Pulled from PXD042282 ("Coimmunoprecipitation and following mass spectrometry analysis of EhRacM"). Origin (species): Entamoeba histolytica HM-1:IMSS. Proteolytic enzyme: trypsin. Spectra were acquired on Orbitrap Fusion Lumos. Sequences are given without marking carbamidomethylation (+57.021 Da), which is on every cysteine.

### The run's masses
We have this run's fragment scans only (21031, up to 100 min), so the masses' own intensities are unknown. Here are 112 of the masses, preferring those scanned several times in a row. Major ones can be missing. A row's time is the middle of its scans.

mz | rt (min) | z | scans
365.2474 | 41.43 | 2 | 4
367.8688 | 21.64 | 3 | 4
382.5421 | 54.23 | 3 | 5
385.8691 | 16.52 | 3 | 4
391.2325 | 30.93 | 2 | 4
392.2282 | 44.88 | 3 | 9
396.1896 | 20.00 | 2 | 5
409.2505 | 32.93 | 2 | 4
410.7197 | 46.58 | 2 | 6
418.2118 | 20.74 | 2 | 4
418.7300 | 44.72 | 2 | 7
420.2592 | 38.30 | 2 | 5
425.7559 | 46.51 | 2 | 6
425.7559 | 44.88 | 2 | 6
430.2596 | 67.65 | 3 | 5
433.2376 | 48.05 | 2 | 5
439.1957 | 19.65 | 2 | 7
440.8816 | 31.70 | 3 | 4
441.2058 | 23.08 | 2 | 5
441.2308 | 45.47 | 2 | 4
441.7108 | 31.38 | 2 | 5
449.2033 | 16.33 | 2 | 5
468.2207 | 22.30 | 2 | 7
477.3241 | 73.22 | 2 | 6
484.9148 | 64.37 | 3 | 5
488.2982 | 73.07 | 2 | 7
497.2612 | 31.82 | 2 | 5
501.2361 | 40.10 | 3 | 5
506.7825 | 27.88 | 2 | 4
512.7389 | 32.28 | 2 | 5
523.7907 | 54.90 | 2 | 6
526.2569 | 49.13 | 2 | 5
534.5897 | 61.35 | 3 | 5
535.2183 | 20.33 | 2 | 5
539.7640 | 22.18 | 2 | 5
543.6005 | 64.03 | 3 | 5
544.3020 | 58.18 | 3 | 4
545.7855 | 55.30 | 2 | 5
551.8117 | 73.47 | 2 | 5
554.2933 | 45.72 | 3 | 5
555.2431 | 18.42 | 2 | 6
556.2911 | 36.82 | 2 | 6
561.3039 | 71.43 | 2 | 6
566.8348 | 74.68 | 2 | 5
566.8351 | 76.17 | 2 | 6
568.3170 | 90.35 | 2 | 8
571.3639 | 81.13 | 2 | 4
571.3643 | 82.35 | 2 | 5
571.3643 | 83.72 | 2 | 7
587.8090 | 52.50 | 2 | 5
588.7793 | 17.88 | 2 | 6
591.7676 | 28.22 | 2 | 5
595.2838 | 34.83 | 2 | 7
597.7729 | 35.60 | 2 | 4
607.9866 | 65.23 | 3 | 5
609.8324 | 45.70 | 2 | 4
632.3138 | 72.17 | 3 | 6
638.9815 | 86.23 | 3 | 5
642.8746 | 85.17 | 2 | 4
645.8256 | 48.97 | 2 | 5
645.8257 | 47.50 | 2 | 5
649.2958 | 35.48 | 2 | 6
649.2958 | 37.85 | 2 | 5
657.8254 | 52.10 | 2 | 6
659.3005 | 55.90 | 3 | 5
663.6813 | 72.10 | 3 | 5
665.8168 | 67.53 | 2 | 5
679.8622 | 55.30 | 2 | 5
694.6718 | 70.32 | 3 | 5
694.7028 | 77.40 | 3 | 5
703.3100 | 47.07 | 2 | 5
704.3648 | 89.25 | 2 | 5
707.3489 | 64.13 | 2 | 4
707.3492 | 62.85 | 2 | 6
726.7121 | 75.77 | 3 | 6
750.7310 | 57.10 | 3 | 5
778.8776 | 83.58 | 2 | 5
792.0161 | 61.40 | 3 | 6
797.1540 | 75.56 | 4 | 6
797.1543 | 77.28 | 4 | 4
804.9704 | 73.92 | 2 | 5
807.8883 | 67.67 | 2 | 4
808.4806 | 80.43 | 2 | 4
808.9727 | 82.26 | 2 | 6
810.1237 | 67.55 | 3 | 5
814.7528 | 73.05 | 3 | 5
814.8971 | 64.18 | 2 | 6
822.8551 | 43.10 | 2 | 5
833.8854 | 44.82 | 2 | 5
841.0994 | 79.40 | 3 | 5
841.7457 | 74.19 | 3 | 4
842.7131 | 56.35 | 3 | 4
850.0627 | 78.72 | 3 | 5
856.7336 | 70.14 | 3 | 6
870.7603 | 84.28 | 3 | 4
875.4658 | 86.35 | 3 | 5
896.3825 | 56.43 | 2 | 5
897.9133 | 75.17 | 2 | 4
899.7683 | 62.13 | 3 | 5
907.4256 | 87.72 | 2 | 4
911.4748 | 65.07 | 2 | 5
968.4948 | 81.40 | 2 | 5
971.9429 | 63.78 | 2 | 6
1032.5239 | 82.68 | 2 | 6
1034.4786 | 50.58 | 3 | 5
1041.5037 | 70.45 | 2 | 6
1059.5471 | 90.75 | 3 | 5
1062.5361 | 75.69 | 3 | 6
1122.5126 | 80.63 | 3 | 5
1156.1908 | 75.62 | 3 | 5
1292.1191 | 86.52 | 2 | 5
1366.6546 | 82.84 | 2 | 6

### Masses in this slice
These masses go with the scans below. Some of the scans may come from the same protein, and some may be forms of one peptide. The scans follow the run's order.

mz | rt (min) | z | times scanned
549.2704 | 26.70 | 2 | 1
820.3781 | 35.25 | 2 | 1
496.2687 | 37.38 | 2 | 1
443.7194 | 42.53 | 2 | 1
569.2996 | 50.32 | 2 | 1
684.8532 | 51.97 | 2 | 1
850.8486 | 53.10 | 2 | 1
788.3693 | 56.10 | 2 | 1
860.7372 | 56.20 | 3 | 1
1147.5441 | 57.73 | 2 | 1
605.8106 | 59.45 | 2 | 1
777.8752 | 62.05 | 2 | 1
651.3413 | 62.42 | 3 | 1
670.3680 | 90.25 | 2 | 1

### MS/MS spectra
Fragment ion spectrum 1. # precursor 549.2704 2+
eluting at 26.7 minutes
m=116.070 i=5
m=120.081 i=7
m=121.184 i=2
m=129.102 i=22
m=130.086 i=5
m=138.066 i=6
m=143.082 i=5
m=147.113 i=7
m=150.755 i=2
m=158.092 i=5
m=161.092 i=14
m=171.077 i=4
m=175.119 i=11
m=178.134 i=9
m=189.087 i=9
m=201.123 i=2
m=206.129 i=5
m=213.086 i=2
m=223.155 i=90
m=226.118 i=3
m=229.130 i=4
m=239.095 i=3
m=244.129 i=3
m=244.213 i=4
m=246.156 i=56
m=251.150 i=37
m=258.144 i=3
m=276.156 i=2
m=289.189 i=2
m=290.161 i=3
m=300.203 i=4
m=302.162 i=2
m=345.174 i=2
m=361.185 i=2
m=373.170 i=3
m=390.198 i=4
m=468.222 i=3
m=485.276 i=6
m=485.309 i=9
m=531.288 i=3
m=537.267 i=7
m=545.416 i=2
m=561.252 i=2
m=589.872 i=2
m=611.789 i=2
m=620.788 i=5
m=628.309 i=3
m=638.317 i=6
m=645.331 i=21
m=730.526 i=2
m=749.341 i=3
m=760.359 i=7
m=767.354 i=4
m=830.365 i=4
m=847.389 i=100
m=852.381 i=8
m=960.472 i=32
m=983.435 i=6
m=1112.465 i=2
Peak assignments: 175.12 y1 +R, 246.16 y2 +A, 361.19 y3 +D, 531.29 y5 +GL, 645.33 y6 +N, 760.36 y7 +D, 847.39 y8 +S, 960.47 y9 +I, 251.15 b2 +HI, 852.38 b8, 158.09 y1-NH3, 229.13 y2-NH3, 628.31 y6-NH3, 830.37 y8-NH3, 223.16 a2, 201.12 int(IS)
Best hit: HISDNGLDAR
Estimated probability: 99%
Likely interfering peptide: TSTDKESEETFNEK, charge 3, m/z 548.91; its peaks: 147.11 y1, 189.09 b2, 276.16 y2, 390.20 y3, 537.27 y4, 638.32 y5, 767.35 y6, 983.44 y8

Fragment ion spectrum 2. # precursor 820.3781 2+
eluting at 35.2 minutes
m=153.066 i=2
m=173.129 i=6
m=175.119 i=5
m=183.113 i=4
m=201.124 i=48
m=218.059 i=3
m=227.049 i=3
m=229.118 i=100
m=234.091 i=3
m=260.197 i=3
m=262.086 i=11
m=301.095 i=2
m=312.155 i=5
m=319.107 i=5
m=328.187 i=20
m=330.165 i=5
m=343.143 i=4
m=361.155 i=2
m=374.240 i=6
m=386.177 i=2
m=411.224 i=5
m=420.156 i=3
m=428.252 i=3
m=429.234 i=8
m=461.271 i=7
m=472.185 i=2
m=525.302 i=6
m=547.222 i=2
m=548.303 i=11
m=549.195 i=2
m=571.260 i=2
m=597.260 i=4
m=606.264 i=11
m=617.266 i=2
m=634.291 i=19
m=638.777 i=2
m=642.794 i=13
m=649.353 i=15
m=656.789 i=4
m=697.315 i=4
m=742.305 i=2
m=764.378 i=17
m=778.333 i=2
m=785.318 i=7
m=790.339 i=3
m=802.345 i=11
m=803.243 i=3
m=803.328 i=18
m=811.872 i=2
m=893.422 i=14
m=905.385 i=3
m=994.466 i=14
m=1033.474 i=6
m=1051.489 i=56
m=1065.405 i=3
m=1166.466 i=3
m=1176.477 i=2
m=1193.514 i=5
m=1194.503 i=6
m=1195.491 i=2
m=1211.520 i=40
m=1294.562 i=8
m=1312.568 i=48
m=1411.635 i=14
Peak assignments: 260.20 y2 +IK, 374.24 y3 +N, 461.27 y4 +S, 548.30 y5 +S, 649.35 y6 +T, 764.38 y7 +D, 893.42 y8 +E, 994.47 y9 +T, 1051.49 y10 +G, 1211.52 y11 +C, 606.26 y11^2+, 1312.57 y12 +T, 656.79 y12^2+, 1411.64 y13 +V, 229.12 b2 +VE, 328.19 b3 +V, 429.23 b4 +T, 1033.47 y10-H2O, 1193.51 y11-H2O, 1194.50 y11-NH3, 597.26 y11-H2O^2+, 1294.56 y12-H2O, 697.32 y13-H2O^2+, 411.22 b4-H2O, 571.26 b5-H2O, 201.12 a2, 218.06 int(CG), 234.09 int(TC-CO), 262.09 int(TC), 301.10 int(TCG-H2O), 312.16 int(EVT-H2O), 319.11 int(TCG), 330.17 int(EVT), 343.14 int(VTC-H2O), 361.16 int(VTC), 420.16 int(TCGT)
Best hit: VEVTCGTEDTSSNIK
Estimated probability: 99%

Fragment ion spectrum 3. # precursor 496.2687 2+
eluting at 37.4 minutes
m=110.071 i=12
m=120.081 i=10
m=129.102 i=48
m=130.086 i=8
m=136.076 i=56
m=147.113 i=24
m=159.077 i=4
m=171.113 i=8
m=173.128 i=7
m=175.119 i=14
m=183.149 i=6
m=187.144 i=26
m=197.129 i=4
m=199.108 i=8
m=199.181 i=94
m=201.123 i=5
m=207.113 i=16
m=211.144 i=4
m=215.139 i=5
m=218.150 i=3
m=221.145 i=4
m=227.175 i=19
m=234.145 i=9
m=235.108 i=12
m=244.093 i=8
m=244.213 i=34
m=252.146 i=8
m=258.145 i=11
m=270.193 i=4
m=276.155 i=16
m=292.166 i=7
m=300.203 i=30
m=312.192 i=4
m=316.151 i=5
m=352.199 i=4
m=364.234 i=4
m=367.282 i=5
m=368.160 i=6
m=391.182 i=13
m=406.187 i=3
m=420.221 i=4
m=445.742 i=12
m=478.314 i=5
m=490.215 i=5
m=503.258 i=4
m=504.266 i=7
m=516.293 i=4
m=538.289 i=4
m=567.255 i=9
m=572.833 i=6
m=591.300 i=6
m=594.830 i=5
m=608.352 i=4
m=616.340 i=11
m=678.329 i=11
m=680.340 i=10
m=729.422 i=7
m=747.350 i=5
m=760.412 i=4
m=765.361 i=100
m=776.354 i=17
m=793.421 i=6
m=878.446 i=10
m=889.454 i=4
Peak assignments: 147.11 y1 +K, 276.16 y2 +E, 391.18 y3 +D, 504.27 y4 +L, 591.30 y5 +S, 678.33 y6 +S, 765.36 y7 +S, 878.45 y8 +I, 227.18 b2 +LI, 129.10 y1-H2O, 130.09 y1-NH3, 258.15 y2-H2O, 747.35 y7-H2O, 199.18 a2, 316.15 int(SLD)
Best hit: LISSSLDEK
Estimated probability: 99%

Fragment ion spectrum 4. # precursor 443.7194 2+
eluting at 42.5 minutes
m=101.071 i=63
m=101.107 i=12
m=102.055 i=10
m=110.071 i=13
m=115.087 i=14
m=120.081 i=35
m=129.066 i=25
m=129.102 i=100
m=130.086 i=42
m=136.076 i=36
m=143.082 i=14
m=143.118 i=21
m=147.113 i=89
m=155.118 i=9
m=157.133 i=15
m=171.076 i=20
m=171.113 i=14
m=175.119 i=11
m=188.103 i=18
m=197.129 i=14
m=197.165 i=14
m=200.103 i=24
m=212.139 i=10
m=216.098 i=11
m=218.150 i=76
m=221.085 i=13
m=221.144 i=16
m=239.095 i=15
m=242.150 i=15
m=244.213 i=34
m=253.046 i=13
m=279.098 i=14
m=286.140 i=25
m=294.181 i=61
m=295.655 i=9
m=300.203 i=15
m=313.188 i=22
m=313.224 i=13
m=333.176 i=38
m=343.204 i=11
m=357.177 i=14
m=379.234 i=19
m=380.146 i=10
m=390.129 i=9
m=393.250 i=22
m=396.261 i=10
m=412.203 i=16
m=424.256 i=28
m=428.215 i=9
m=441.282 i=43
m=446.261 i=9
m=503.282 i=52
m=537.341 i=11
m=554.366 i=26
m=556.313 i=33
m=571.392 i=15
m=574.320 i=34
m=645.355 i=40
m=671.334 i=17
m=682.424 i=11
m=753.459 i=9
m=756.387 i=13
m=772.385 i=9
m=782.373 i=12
Peak assignments: 147.11 y1 +K, 294.18 y2 +F, 393.25 y3 +V, 556.31 y4 +Y, 671.33 y5 +D, 772.39 y6 +T, 216.10 b2 +NT, 129.10 y1-H2O, 130.09 y1-NH3, 188.10 a2, 380.15 int(TDY), 101.11 K immonium, 120.08 F immonium, 136.08 Y immonium
Best hit: NTDYVFK
Estimated probability: 99%
Likely interfering peptide: KLAQLQAAGIDAK, charge 3, m/z 442.93; its peaks: 218.15 y2, 313.22 b3, 333.18 y3, 441.28 b4, 446.26 y4, 503.28 y5, 554.37 b5, 574.32 y6, 645.36 y7, 682.42 b6, 753.46 b7

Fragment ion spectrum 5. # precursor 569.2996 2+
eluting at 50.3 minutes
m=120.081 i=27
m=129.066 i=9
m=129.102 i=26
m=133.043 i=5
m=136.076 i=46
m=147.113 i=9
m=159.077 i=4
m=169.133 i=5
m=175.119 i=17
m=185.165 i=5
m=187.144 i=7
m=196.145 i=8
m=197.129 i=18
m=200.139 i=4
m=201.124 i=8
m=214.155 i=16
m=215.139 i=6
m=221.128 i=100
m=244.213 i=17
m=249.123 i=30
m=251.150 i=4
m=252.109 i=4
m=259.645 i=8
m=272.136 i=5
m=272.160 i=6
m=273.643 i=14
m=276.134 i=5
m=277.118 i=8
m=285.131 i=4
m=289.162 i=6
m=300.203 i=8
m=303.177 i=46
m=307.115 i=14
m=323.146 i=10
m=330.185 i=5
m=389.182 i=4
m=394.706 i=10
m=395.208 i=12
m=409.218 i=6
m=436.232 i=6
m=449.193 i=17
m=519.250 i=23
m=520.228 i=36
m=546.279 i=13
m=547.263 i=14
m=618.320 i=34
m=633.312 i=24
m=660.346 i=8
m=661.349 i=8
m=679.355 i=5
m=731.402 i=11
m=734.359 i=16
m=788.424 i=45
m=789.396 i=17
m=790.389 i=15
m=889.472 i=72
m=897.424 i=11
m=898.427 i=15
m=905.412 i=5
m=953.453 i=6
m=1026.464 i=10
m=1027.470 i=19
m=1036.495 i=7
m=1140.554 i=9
Peak assignments: 175.12 y1 +R, 303.18 y2 +Q, 519.25 y4 +TD, 618.32 y5 +V, 731.40 y6 +L, 788.42 y7 +G, 889.47 y8 +T, 249.12 b2 +TF, 436.23 y8-H2O^2+, 389.18 b4-H2O, 221.13 a2, 159.08 int(TG), 201.12 int(VT), 272.16 int(TGL), 120.08 F immonium
Best hit: TFTGLVTDQR
Estimated probability: 99%
Likely interfering peptide: QIANHLEYTLACNR, charge 3, m/z 568.28; its peaks: 289.16 y2, 449.19 y3, 520.23 y4, 633.31 y5, 734.36 y6, 897.42 y7, 1026.46 y8

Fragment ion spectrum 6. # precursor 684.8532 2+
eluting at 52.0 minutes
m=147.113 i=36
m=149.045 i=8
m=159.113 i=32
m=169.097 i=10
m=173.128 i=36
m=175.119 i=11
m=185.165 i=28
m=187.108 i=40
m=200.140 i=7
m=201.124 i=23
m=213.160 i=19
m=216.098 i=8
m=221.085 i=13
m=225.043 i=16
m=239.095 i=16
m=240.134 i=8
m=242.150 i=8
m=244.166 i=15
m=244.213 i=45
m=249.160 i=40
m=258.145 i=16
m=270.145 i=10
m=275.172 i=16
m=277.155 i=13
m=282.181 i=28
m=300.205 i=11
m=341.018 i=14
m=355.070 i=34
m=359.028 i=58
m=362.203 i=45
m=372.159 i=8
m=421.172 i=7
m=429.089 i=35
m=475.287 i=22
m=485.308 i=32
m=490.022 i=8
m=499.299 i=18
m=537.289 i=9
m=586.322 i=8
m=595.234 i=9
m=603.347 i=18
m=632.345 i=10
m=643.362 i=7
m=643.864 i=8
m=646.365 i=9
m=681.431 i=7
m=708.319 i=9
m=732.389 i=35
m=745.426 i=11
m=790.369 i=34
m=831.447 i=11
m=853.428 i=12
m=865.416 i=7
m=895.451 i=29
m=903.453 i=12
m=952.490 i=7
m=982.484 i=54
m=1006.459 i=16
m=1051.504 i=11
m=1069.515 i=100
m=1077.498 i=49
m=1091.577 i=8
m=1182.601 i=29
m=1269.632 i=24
Peak assignments: 147.11 y1 +K, 275.17 y2 +Q, 362.20 y3 +S, 475.29 y4 +I, 603.35 y5 +Q, 732.39 y6 +E, 895.45 y7 +Y, 982.48 y8 +S, 1069.52 y9 +S, 1182.60 y10 +L, 1269.63 y11 +S, 187.11 b2 +VS, 258.15 y2-NH3, 586.32 y5-NH3, 1051.50 y9-H2O, 169.10 b2-H2O, 282.18 b3-H2O, 159.11 a2, 173.13 int(SL-CO), 201.12 int(SL), 216.10 int(SQ), 242.15 int(QI), 421.17 int(YEQ)
Best hit: VSLSSYEQISQK
Estimated probability: 99%

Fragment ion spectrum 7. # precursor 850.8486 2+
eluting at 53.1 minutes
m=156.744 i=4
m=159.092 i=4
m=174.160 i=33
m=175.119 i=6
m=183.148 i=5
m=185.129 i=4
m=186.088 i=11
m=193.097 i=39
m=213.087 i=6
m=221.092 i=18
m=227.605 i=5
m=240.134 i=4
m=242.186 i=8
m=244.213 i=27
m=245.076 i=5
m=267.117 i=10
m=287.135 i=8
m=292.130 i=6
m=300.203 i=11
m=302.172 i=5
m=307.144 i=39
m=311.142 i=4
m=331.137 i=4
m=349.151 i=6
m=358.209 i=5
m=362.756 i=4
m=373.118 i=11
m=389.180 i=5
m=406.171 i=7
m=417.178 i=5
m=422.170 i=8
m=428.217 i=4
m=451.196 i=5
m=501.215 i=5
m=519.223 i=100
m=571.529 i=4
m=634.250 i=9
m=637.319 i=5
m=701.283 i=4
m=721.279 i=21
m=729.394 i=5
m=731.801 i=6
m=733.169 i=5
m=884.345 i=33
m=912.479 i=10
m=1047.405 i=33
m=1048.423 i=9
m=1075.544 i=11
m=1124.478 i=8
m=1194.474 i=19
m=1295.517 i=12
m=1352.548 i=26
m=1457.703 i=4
Peak assignments: 307.14 y2 +CK, 422.17 y3 +D, 519.22 y4 +P, 634.25 y5 +D, 721.28 y6 +S, 884.35 y7 +Y, 1047.41 y8 +Y, 1194.47 y9 +F, 1295.52 y10 +T, 1352.55 y11 +G, 221.09 b2 +GY, 349.15 b3 +Q, 406.17 b4 +G, 501.22 y4-H2O, 731.80 y12-H2O^2+, 331.14 b3-H2O, 193.10 a2, 186.09 int(QG), 213.09 int(DP), 287.14 int(QGT), 292.13 int(YQ), 373.12 int(PDC)
Best hit: GYQGTFYYSDPDCK
Estimated probability: 99%

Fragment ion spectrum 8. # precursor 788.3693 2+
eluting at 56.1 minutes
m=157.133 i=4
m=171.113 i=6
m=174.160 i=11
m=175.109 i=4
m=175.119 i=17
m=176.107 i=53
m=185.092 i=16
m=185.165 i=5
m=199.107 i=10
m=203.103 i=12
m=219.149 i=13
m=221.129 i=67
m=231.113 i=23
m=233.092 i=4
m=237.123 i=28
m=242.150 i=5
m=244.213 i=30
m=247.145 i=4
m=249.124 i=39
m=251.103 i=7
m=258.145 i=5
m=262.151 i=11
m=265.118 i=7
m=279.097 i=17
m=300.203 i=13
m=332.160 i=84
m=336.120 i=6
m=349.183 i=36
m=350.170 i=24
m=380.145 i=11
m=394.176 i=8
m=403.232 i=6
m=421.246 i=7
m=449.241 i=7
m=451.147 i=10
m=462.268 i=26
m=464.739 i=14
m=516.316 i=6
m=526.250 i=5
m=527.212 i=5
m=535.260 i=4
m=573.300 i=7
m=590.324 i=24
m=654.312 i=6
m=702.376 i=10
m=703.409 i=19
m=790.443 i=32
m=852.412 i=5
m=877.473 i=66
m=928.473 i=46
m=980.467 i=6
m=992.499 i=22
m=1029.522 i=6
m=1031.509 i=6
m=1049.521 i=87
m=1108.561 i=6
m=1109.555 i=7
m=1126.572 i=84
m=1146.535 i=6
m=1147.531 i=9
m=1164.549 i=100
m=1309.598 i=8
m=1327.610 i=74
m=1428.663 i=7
Peak assignments: 175.12 y1 +R, 262.15 y2 +S, 349.18 y3 +S, 462.27 y4 +L, 590.32 y5 +Q, 703.41 y6 +L, 790.44 y7 +S, 877.47 y8 +S, 992.50 y9 +D, 1049.52 y10 +G, 1164.55 y11 +D, 1327.61 y12 +Y, 1428.66 y13 +T, 249.12 b2 +FT, 527.21 b4 +YD, 332.16 y3-NH3, 573.30 y5-NH3, 1031.51 y10-H2O, 1146.54 y11-H2O, 1147.53 y11-NH3, 1309.60 y12-H2O, 231.11 b2-H2O, 394.18 b3-H2O, 221.13 a2, 237.12 int(TY-CO), 242.15 int(LQ), 251.10 int(YD-CO), 265.12 int(TY), 279.10 int(YD), 336.12 int(YDG), 380.15 int(TYD), 451.15 int(YDGD)
Best hit: FTYDGDSSLQLSSR
Estimated probability: 99%
Likely interfering peptide: TTFVPTPEGELQQK, charge 2, m/z 787.91; its peaks: 203.10 b2, 350.17 b3, 403.23 y3, 449.24 b4, 516.32 y4, 702.38 y6, 928.47 y8, 1029.52 y9, 1126.57 y10

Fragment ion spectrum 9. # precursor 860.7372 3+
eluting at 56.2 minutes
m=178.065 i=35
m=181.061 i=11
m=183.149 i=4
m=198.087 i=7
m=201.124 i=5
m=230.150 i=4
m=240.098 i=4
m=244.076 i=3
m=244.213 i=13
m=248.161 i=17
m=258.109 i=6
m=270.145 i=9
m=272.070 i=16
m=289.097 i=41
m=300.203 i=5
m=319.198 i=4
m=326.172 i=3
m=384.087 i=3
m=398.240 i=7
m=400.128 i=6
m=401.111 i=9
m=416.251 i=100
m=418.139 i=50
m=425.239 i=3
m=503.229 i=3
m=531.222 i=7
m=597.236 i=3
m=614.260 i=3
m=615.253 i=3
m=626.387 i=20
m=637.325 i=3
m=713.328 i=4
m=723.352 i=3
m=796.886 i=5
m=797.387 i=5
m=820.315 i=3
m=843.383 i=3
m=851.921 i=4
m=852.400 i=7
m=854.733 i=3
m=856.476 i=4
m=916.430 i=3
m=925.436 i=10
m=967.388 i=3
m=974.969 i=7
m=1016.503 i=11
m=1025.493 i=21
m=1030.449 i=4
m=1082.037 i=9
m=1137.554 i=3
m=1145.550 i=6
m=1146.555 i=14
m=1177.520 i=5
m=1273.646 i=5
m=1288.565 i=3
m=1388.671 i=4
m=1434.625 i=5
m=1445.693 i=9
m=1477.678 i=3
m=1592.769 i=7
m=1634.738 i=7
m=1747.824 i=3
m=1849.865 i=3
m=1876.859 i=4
Peak assignments: 248.16 y2 +TK, 319.20 y3 +A, 416.25 y4 +P, 626.39 y6 +PI, 856.48 y8 +TE, 1016.50 y9 +C, 1145.55 y10 +E, 1273.65 y11 +K, 637.33 y11^2+, 1388.67 y12 +D, 1445.69 y13 +G, 723.35 y13^2+, 1592.77 y14 +F, 796.89 y14^2+, 1849.87 y16 +EQ, 925.44 y16^2+, 974.97 y17^2+ +V, 1025.49 y18^2+ +T, 1082.04 y19^2+ +I, 1146.56 y20^2+ +E, 289.10 b2 +CQ, 418.14 b3 +E, 531.22 b4 +I, 230.15 y2-H2O, 398.24 y4-H2O, 852.40 y15-NH3^2+, 916.43 y16-H2O^2+, 1137.55 y20-H2O^2+, 272.07 b2-NH3, 400.13 b3-H2O, 401.11 b3-NH3, 614.26 b5-H2O, 713.33 b6-H2O, 503.23 a4, 854.73 prec-H2O^3+, 201.12 int(TV), 240.10 int(QE-H2O), 258.11 int(QE), 270.15 int(PAT), 797.39 y14^2+ isotope
Best hit: CQEITVEQFGDKECTEPIPATK
Estimated probability: 99%

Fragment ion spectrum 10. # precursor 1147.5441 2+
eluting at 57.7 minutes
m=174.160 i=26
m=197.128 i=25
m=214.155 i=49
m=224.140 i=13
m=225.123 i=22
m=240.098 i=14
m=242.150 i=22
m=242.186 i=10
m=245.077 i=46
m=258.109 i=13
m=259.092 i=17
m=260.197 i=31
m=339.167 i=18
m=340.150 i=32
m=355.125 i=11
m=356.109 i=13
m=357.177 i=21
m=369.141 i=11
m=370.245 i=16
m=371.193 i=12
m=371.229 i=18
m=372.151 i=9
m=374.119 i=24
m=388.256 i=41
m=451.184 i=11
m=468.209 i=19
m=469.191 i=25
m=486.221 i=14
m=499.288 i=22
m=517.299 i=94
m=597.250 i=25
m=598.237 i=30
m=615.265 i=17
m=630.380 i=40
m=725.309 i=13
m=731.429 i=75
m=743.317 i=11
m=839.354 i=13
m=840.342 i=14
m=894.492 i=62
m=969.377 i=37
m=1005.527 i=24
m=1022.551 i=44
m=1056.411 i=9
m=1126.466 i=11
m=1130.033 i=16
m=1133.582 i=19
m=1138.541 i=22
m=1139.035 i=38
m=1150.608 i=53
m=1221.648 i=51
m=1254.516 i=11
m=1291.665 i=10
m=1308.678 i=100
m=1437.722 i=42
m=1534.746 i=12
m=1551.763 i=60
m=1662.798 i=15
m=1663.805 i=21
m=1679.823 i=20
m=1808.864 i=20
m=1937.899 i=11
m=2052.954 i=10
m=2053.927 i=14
Peak assignments: 260.20 y2 +LK, 388.26 y3 +Q, 517.30 y4 +E, 630.38 y5 +I, 731.43 y6 +T, 894.49 y7 +Y, 1022.55 y8 +Q, 1150.61 y9 +Q, 1221.65 y10 +A, 1308.68 y11 +S, 1437.72 y12 +E, 1551.76 y13 +N, 1679.82 y14 +Q, 1808.86 y15 +E, 1937.90 y16 +E, 242.15 b2 +QL, 357.18 b3 +D, 486.22 b4 +E, 615.27 b5 +E, 743.32 b6 +Q, 242.19 y2-H2O, 370.25 y3-H2O, 371.23 y3-NH3, 499.29 y4-H2O, 1005.53 y8-NH3, 1133.58 y9-NH3, 1534.75 y13-NH3, 1662.80 y14-NH3, 224.14 b2-H2O, 225.12 b2-NH3, 339.17 b3-H2O, 340.15 b3-NH3, 468.21 b4-H2O, 469.19 b4-NH3, 597.25 b5-H2O, 598.24 b5-NH3, 725.31 b6-H2O, 839.35 b7-H2O, 840.34 b7-NH3, 969.38 b8-NH3, 1056.41 b9-NH3, 1126.47 b10-H2O, 1254.52 b11-H2O, 214.16 a2, 1138.54 prec-H2O^2+, 1139.04 prec-NH3^2+, 240.10 int(EQ-H2O), 245.08 int(DE), 258.11 int(EQ), 259.09 int(EE), 356.11 int(DEE-H2O), 371.19 int(IEQ), 372.15 int(EQN), 374.12 int(DEE), 1663.81 y14-NH3 isotope
Best hit: QLDEEQNESAQQYTIEQLK
Estimated probability: 99%

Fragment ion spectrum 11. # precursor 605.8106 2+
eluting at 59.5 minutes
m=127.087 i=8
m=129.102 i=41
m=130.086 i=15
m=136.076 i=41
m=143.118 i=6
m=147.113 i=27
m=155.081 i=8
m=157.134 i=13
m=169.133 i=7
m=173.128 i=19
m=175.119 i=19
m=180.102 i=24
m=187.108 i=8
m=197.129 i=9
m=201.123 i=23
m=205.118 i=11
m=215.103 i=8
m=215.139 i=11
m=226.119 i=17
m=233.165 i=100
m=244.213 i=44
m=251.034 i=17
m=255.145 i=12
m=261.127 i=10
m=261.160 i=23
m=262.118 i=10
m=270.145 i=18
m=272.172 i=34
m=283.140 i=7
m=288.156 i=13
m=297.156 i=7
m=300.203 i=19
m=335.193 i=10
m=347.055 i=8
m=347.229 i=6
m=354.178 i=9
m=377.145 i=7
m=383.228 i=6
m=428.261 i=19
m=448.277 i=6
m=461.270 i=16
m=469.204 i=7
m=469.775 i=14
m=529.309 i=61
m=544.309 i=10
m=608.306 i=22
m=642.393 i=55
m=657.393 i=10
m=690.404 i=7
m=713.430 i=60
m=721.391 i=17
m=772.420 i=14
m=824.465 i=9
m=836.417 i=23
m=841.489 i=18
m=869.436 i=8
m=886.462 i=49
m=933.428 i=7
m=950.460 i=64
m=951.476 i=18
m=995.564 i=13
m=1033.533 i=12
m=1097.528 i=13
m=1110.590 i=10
Peak assignments: 147.11 y1 +K, 347.23 y3 +SL, 461.27 y4 +N, 608.31 y5 +M(+15.99), 721.39 y6 +I, 836.42 y7 +D, 950.46 y8 +N, 1097.53 y9 +F, 261.16 b2 +LF, 129.10 y1-H2O, 130.09 y1-NH3, 544.31 y5-CH4SO, 657.39 y6-CH4SO, 772.42 y7-CH4SO, 886.46 y8-CH4SO, 1033.53 y9-CH4SO, 233.17 a2, 377.15 int(FND)
Best hit: LFNDIM(+15.99)NSLK
Estimated probability: 99%

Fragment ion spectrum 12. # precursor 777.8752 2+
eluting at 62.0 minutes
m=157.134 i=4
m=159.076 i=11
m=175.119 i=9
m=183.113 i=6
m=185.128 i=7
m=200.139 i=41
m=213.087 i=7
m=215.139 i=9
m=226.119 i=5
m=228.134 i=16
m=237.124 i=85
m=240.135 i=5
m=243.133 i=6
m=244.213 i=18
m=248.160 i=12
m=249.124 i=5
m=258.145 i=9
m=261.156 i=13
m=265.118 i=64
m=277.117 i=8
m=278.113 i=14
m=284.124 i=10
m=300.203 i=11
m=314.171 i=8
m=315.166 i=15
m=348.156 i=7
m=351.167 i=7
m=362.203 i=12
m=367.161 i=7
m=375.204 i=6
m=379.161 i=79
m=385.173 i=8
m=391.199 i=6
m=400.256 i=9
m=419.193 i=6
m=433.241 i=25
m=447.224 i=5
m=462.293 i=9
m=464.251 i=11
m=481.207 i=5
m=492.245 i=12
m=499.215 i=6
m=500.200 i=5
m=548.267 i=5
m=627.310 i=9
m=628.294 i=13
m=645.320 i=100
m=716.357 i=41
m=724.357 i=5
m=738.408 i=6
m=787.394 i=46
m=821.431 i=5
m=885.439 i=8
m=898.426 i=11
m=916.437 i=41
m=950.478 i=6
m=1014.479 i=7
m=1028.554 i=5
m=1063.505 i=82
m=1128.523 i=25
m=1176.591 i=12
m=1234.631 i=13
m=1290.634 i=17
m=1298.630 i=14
Peak assignments: 261.16 y2 +NK, 362.20 y3 +T, 433.24 y4 +A, 548.27 y5 +D, 645.32 y6 +P, 716.36 y7 +A, 787.39 y8 +A, 916.44 y9 +E, 1063.51 y10 +F, 1176.59 y11 +I, 1290.63 y12 +N, 265.12 b2 +TY, 379.16 b3 +N, 492.25 b4 +I, 627.31 y6-H2O, 628.29 y6-NH3, 898.43 y9-H2O, 237.12 a2, 351.17 a3, 464.25 a4, 200.14 int(NI-CO), 213.09 int(PD), 228.13 int(NI), 240.14 int(AAP), 249.12 int(FE-CO), 277.12 int(FE), 278.11 int(YN), 284.12 int(APD), 348.16 int(FEA), 375.20 int(NIF), 385.17 int(PDAT), 391.20 int(YNI), 419.19 int(FEAA), 499.22 int(PDATN)
Best hit: TYNIFEAAPDATNK
Estimated probability: 99%
Likely interfering peptide: TGVGINEM(+15.99)FETLTK, charge 2, m/z 778.39; its peaks: 159.08 b2, 248.16 y2, 258.15 b3, 315.17 b4, 462.29 y4, 738.41 y6, 885.44 y7, 1014.48 y8, 1128.52 y9, 1298.63 y11

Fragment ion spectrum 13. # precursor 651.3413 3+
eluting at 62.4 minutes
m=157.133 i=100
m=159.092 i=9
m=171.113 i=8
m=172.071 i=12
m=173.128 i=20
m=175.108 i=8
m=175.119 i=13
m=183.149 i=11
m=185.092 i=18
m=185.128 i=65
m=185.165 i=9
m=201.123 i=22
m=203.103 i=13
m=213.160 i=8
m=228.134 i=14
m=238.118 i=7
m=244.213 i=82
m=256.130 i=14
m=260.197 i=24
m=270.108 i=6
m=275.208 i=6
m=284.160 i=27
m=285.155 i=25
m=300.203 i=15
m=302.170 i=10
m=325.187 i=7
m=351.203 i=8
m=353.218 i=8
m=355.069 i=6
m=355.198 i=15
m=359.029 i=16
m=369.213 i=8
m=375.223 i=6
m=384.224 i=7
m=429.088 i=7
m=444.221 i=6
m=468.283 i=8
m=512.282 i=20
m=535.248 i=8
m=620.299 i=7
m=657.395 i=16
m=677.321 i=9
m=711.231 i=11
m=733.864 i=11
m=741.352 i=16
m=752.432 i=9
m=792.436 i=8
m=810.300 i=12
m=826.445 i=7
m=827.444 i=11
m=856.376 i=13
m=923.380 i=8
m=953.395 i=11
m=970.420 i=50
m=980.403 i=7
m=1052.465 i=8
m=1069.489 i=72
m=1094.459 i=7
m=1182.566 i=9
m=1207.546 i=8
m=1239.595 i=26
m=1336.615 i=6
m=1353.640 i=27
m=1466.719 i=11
Peak assignments: 260.20 y2 +IK, 375.22 y3 +D, 512.28 y4 +H, 741.35 y6 +ND, 856.38 y7 +D, 970.42 y8 +N, 1069.49 y9 +V, 535.25 y9^2+, 1182.57 y10 +I, 1239.60 y11 +G, 620.30 y11^2+, 1353.64 y12 +N, 677.32 y12^2+, 1466.72 y13 +L, 733.86 y13^2+, 185.13 b2 +IA, 953.40 y8-NH3, 1052.47 y9-NH3, 1336.62 y12-NH3, 369.21 b4-H2O, 468.28 b5-H2O, 752.43 b8-H2O, 157.13 a2, 171.11 int(GI), 172.07 int(NG), 173.13 int(TV-CO), 175.11 int(TT-CO), 185.09 int(TT-H2O), 185.17 int(VL-CO), 201.12 int(TV), 203.10 int(TT), 213.16 int(VL), 228.13 int(LN), 284.16 int(TTV-H2O), 285.16 int(LNG), 302.17 int(TTV), 384.22 int(VLNG)
Best hit: IATTVLNGIVNDNDHDIK
Estimated probability: 99%

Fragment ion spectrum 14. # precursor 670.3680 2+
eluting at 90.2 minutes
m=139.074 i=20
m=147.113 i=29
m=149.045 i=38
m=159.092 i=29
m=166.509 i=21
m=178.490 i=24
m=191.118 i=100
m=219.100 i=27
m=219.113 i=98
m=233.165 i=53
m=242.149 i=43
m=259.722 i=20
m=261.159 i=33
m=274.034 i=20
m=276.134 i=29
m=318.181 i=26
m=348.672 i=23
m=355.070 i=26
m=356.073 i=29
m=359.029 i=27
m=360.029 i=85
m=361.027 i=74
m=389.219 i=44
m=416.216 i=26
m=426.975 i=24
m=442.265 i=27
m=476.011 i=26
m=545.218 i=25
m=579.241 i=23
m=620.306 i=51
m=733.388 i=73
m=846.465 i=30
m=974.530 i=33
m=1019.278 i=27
Peak assignments: 219.11 b2 +AF, 318.18 b3 +V, 620.31 b6 +SSQ, 733.39 b7 +I, 846.47 b8 +L, 974.53 b9 +Q, 191.12 a2, 389.22 int(LQF), 416.22 int(SSQI), 442.27 int(SQIL)
Best hit: AFVSSQILQFLS
Estimated probability: 99%

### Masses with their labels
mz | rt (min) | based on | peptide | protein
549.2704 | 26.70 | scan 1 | HISDNGLDAR | Putative transcription enhancer protein (C4M3N7)
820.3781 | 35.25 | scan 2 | VEVTCGTEDTSSNIK | MRH domain-containing protein (C4LWE5)
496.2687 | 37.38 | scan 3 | LISSSLDEK | Putative transcription enhancer protein (C4M3N7)
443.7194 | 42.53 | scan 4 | NTDYVFK | MRH domain-containing protein (C4LWE5)
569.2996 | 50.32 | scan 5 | TFTGLVTDQR | Uncharacterized protein (C4M3L8)
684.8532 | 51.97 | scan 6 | VSLSSYEQISQK | Uncharacterized protein (C4M3L8)
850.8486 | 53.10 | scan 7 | GYQGTFYYSDPDCK | Uncharacterized protein (C4M3L8)
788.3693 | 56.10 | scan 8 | FTYDGDSSLQLSSR | MRH domain-containing protein (C4LWE5)
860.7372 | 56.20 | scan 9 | CQEITVEQFGDKECTEPIPATK | Uncharacterized protein (C4M3L8)
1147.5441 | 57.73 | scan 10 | QLDEEQNESAQQYTIEQLK | Uncharacterized protein (C4M3L8)
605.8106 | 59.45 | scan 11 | LFNDIM(+15.99)NSLK | Putative transcription enhancer protein (C4M3N7)
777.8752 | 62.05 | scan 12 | TYNIFEAAPDATNK | Uncharacterized protein (C4M3L8)
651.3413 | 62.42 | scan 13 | IATTVLNGIVNDNDHDIK | Putative transcription enhancer protein (C4M3N7)
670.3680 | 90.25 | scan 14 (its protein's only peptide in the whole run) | AFVSSQILQFLS | Proteasome assembly chaperone 3 (B1N3K8) (rests on one peptide)

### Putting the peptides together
- Scans 1, 3, 11 and 13: 4 peptides of Putative transcription enhancer protein (EHI_140650, C4M3N7). These scans cover residues 1030-1039, 1062-1079, 1111-1119 and 1157-1166 of its 1175 residues.
- Scans 2, 4 and 8: 3 peptides of MRH domain-containing protein (EHI_096320, C4LWE5). These scans cover residues 26-32 and 94-122 of its 219 residues.
- Scans 5, 6, 7, 9, 10 and 12: 6 peptides of Uncharacterized protein (EHI_110000, C4M3L8). These scans cover residues 44-55, 78-132 and 160-183 of its 209 residues.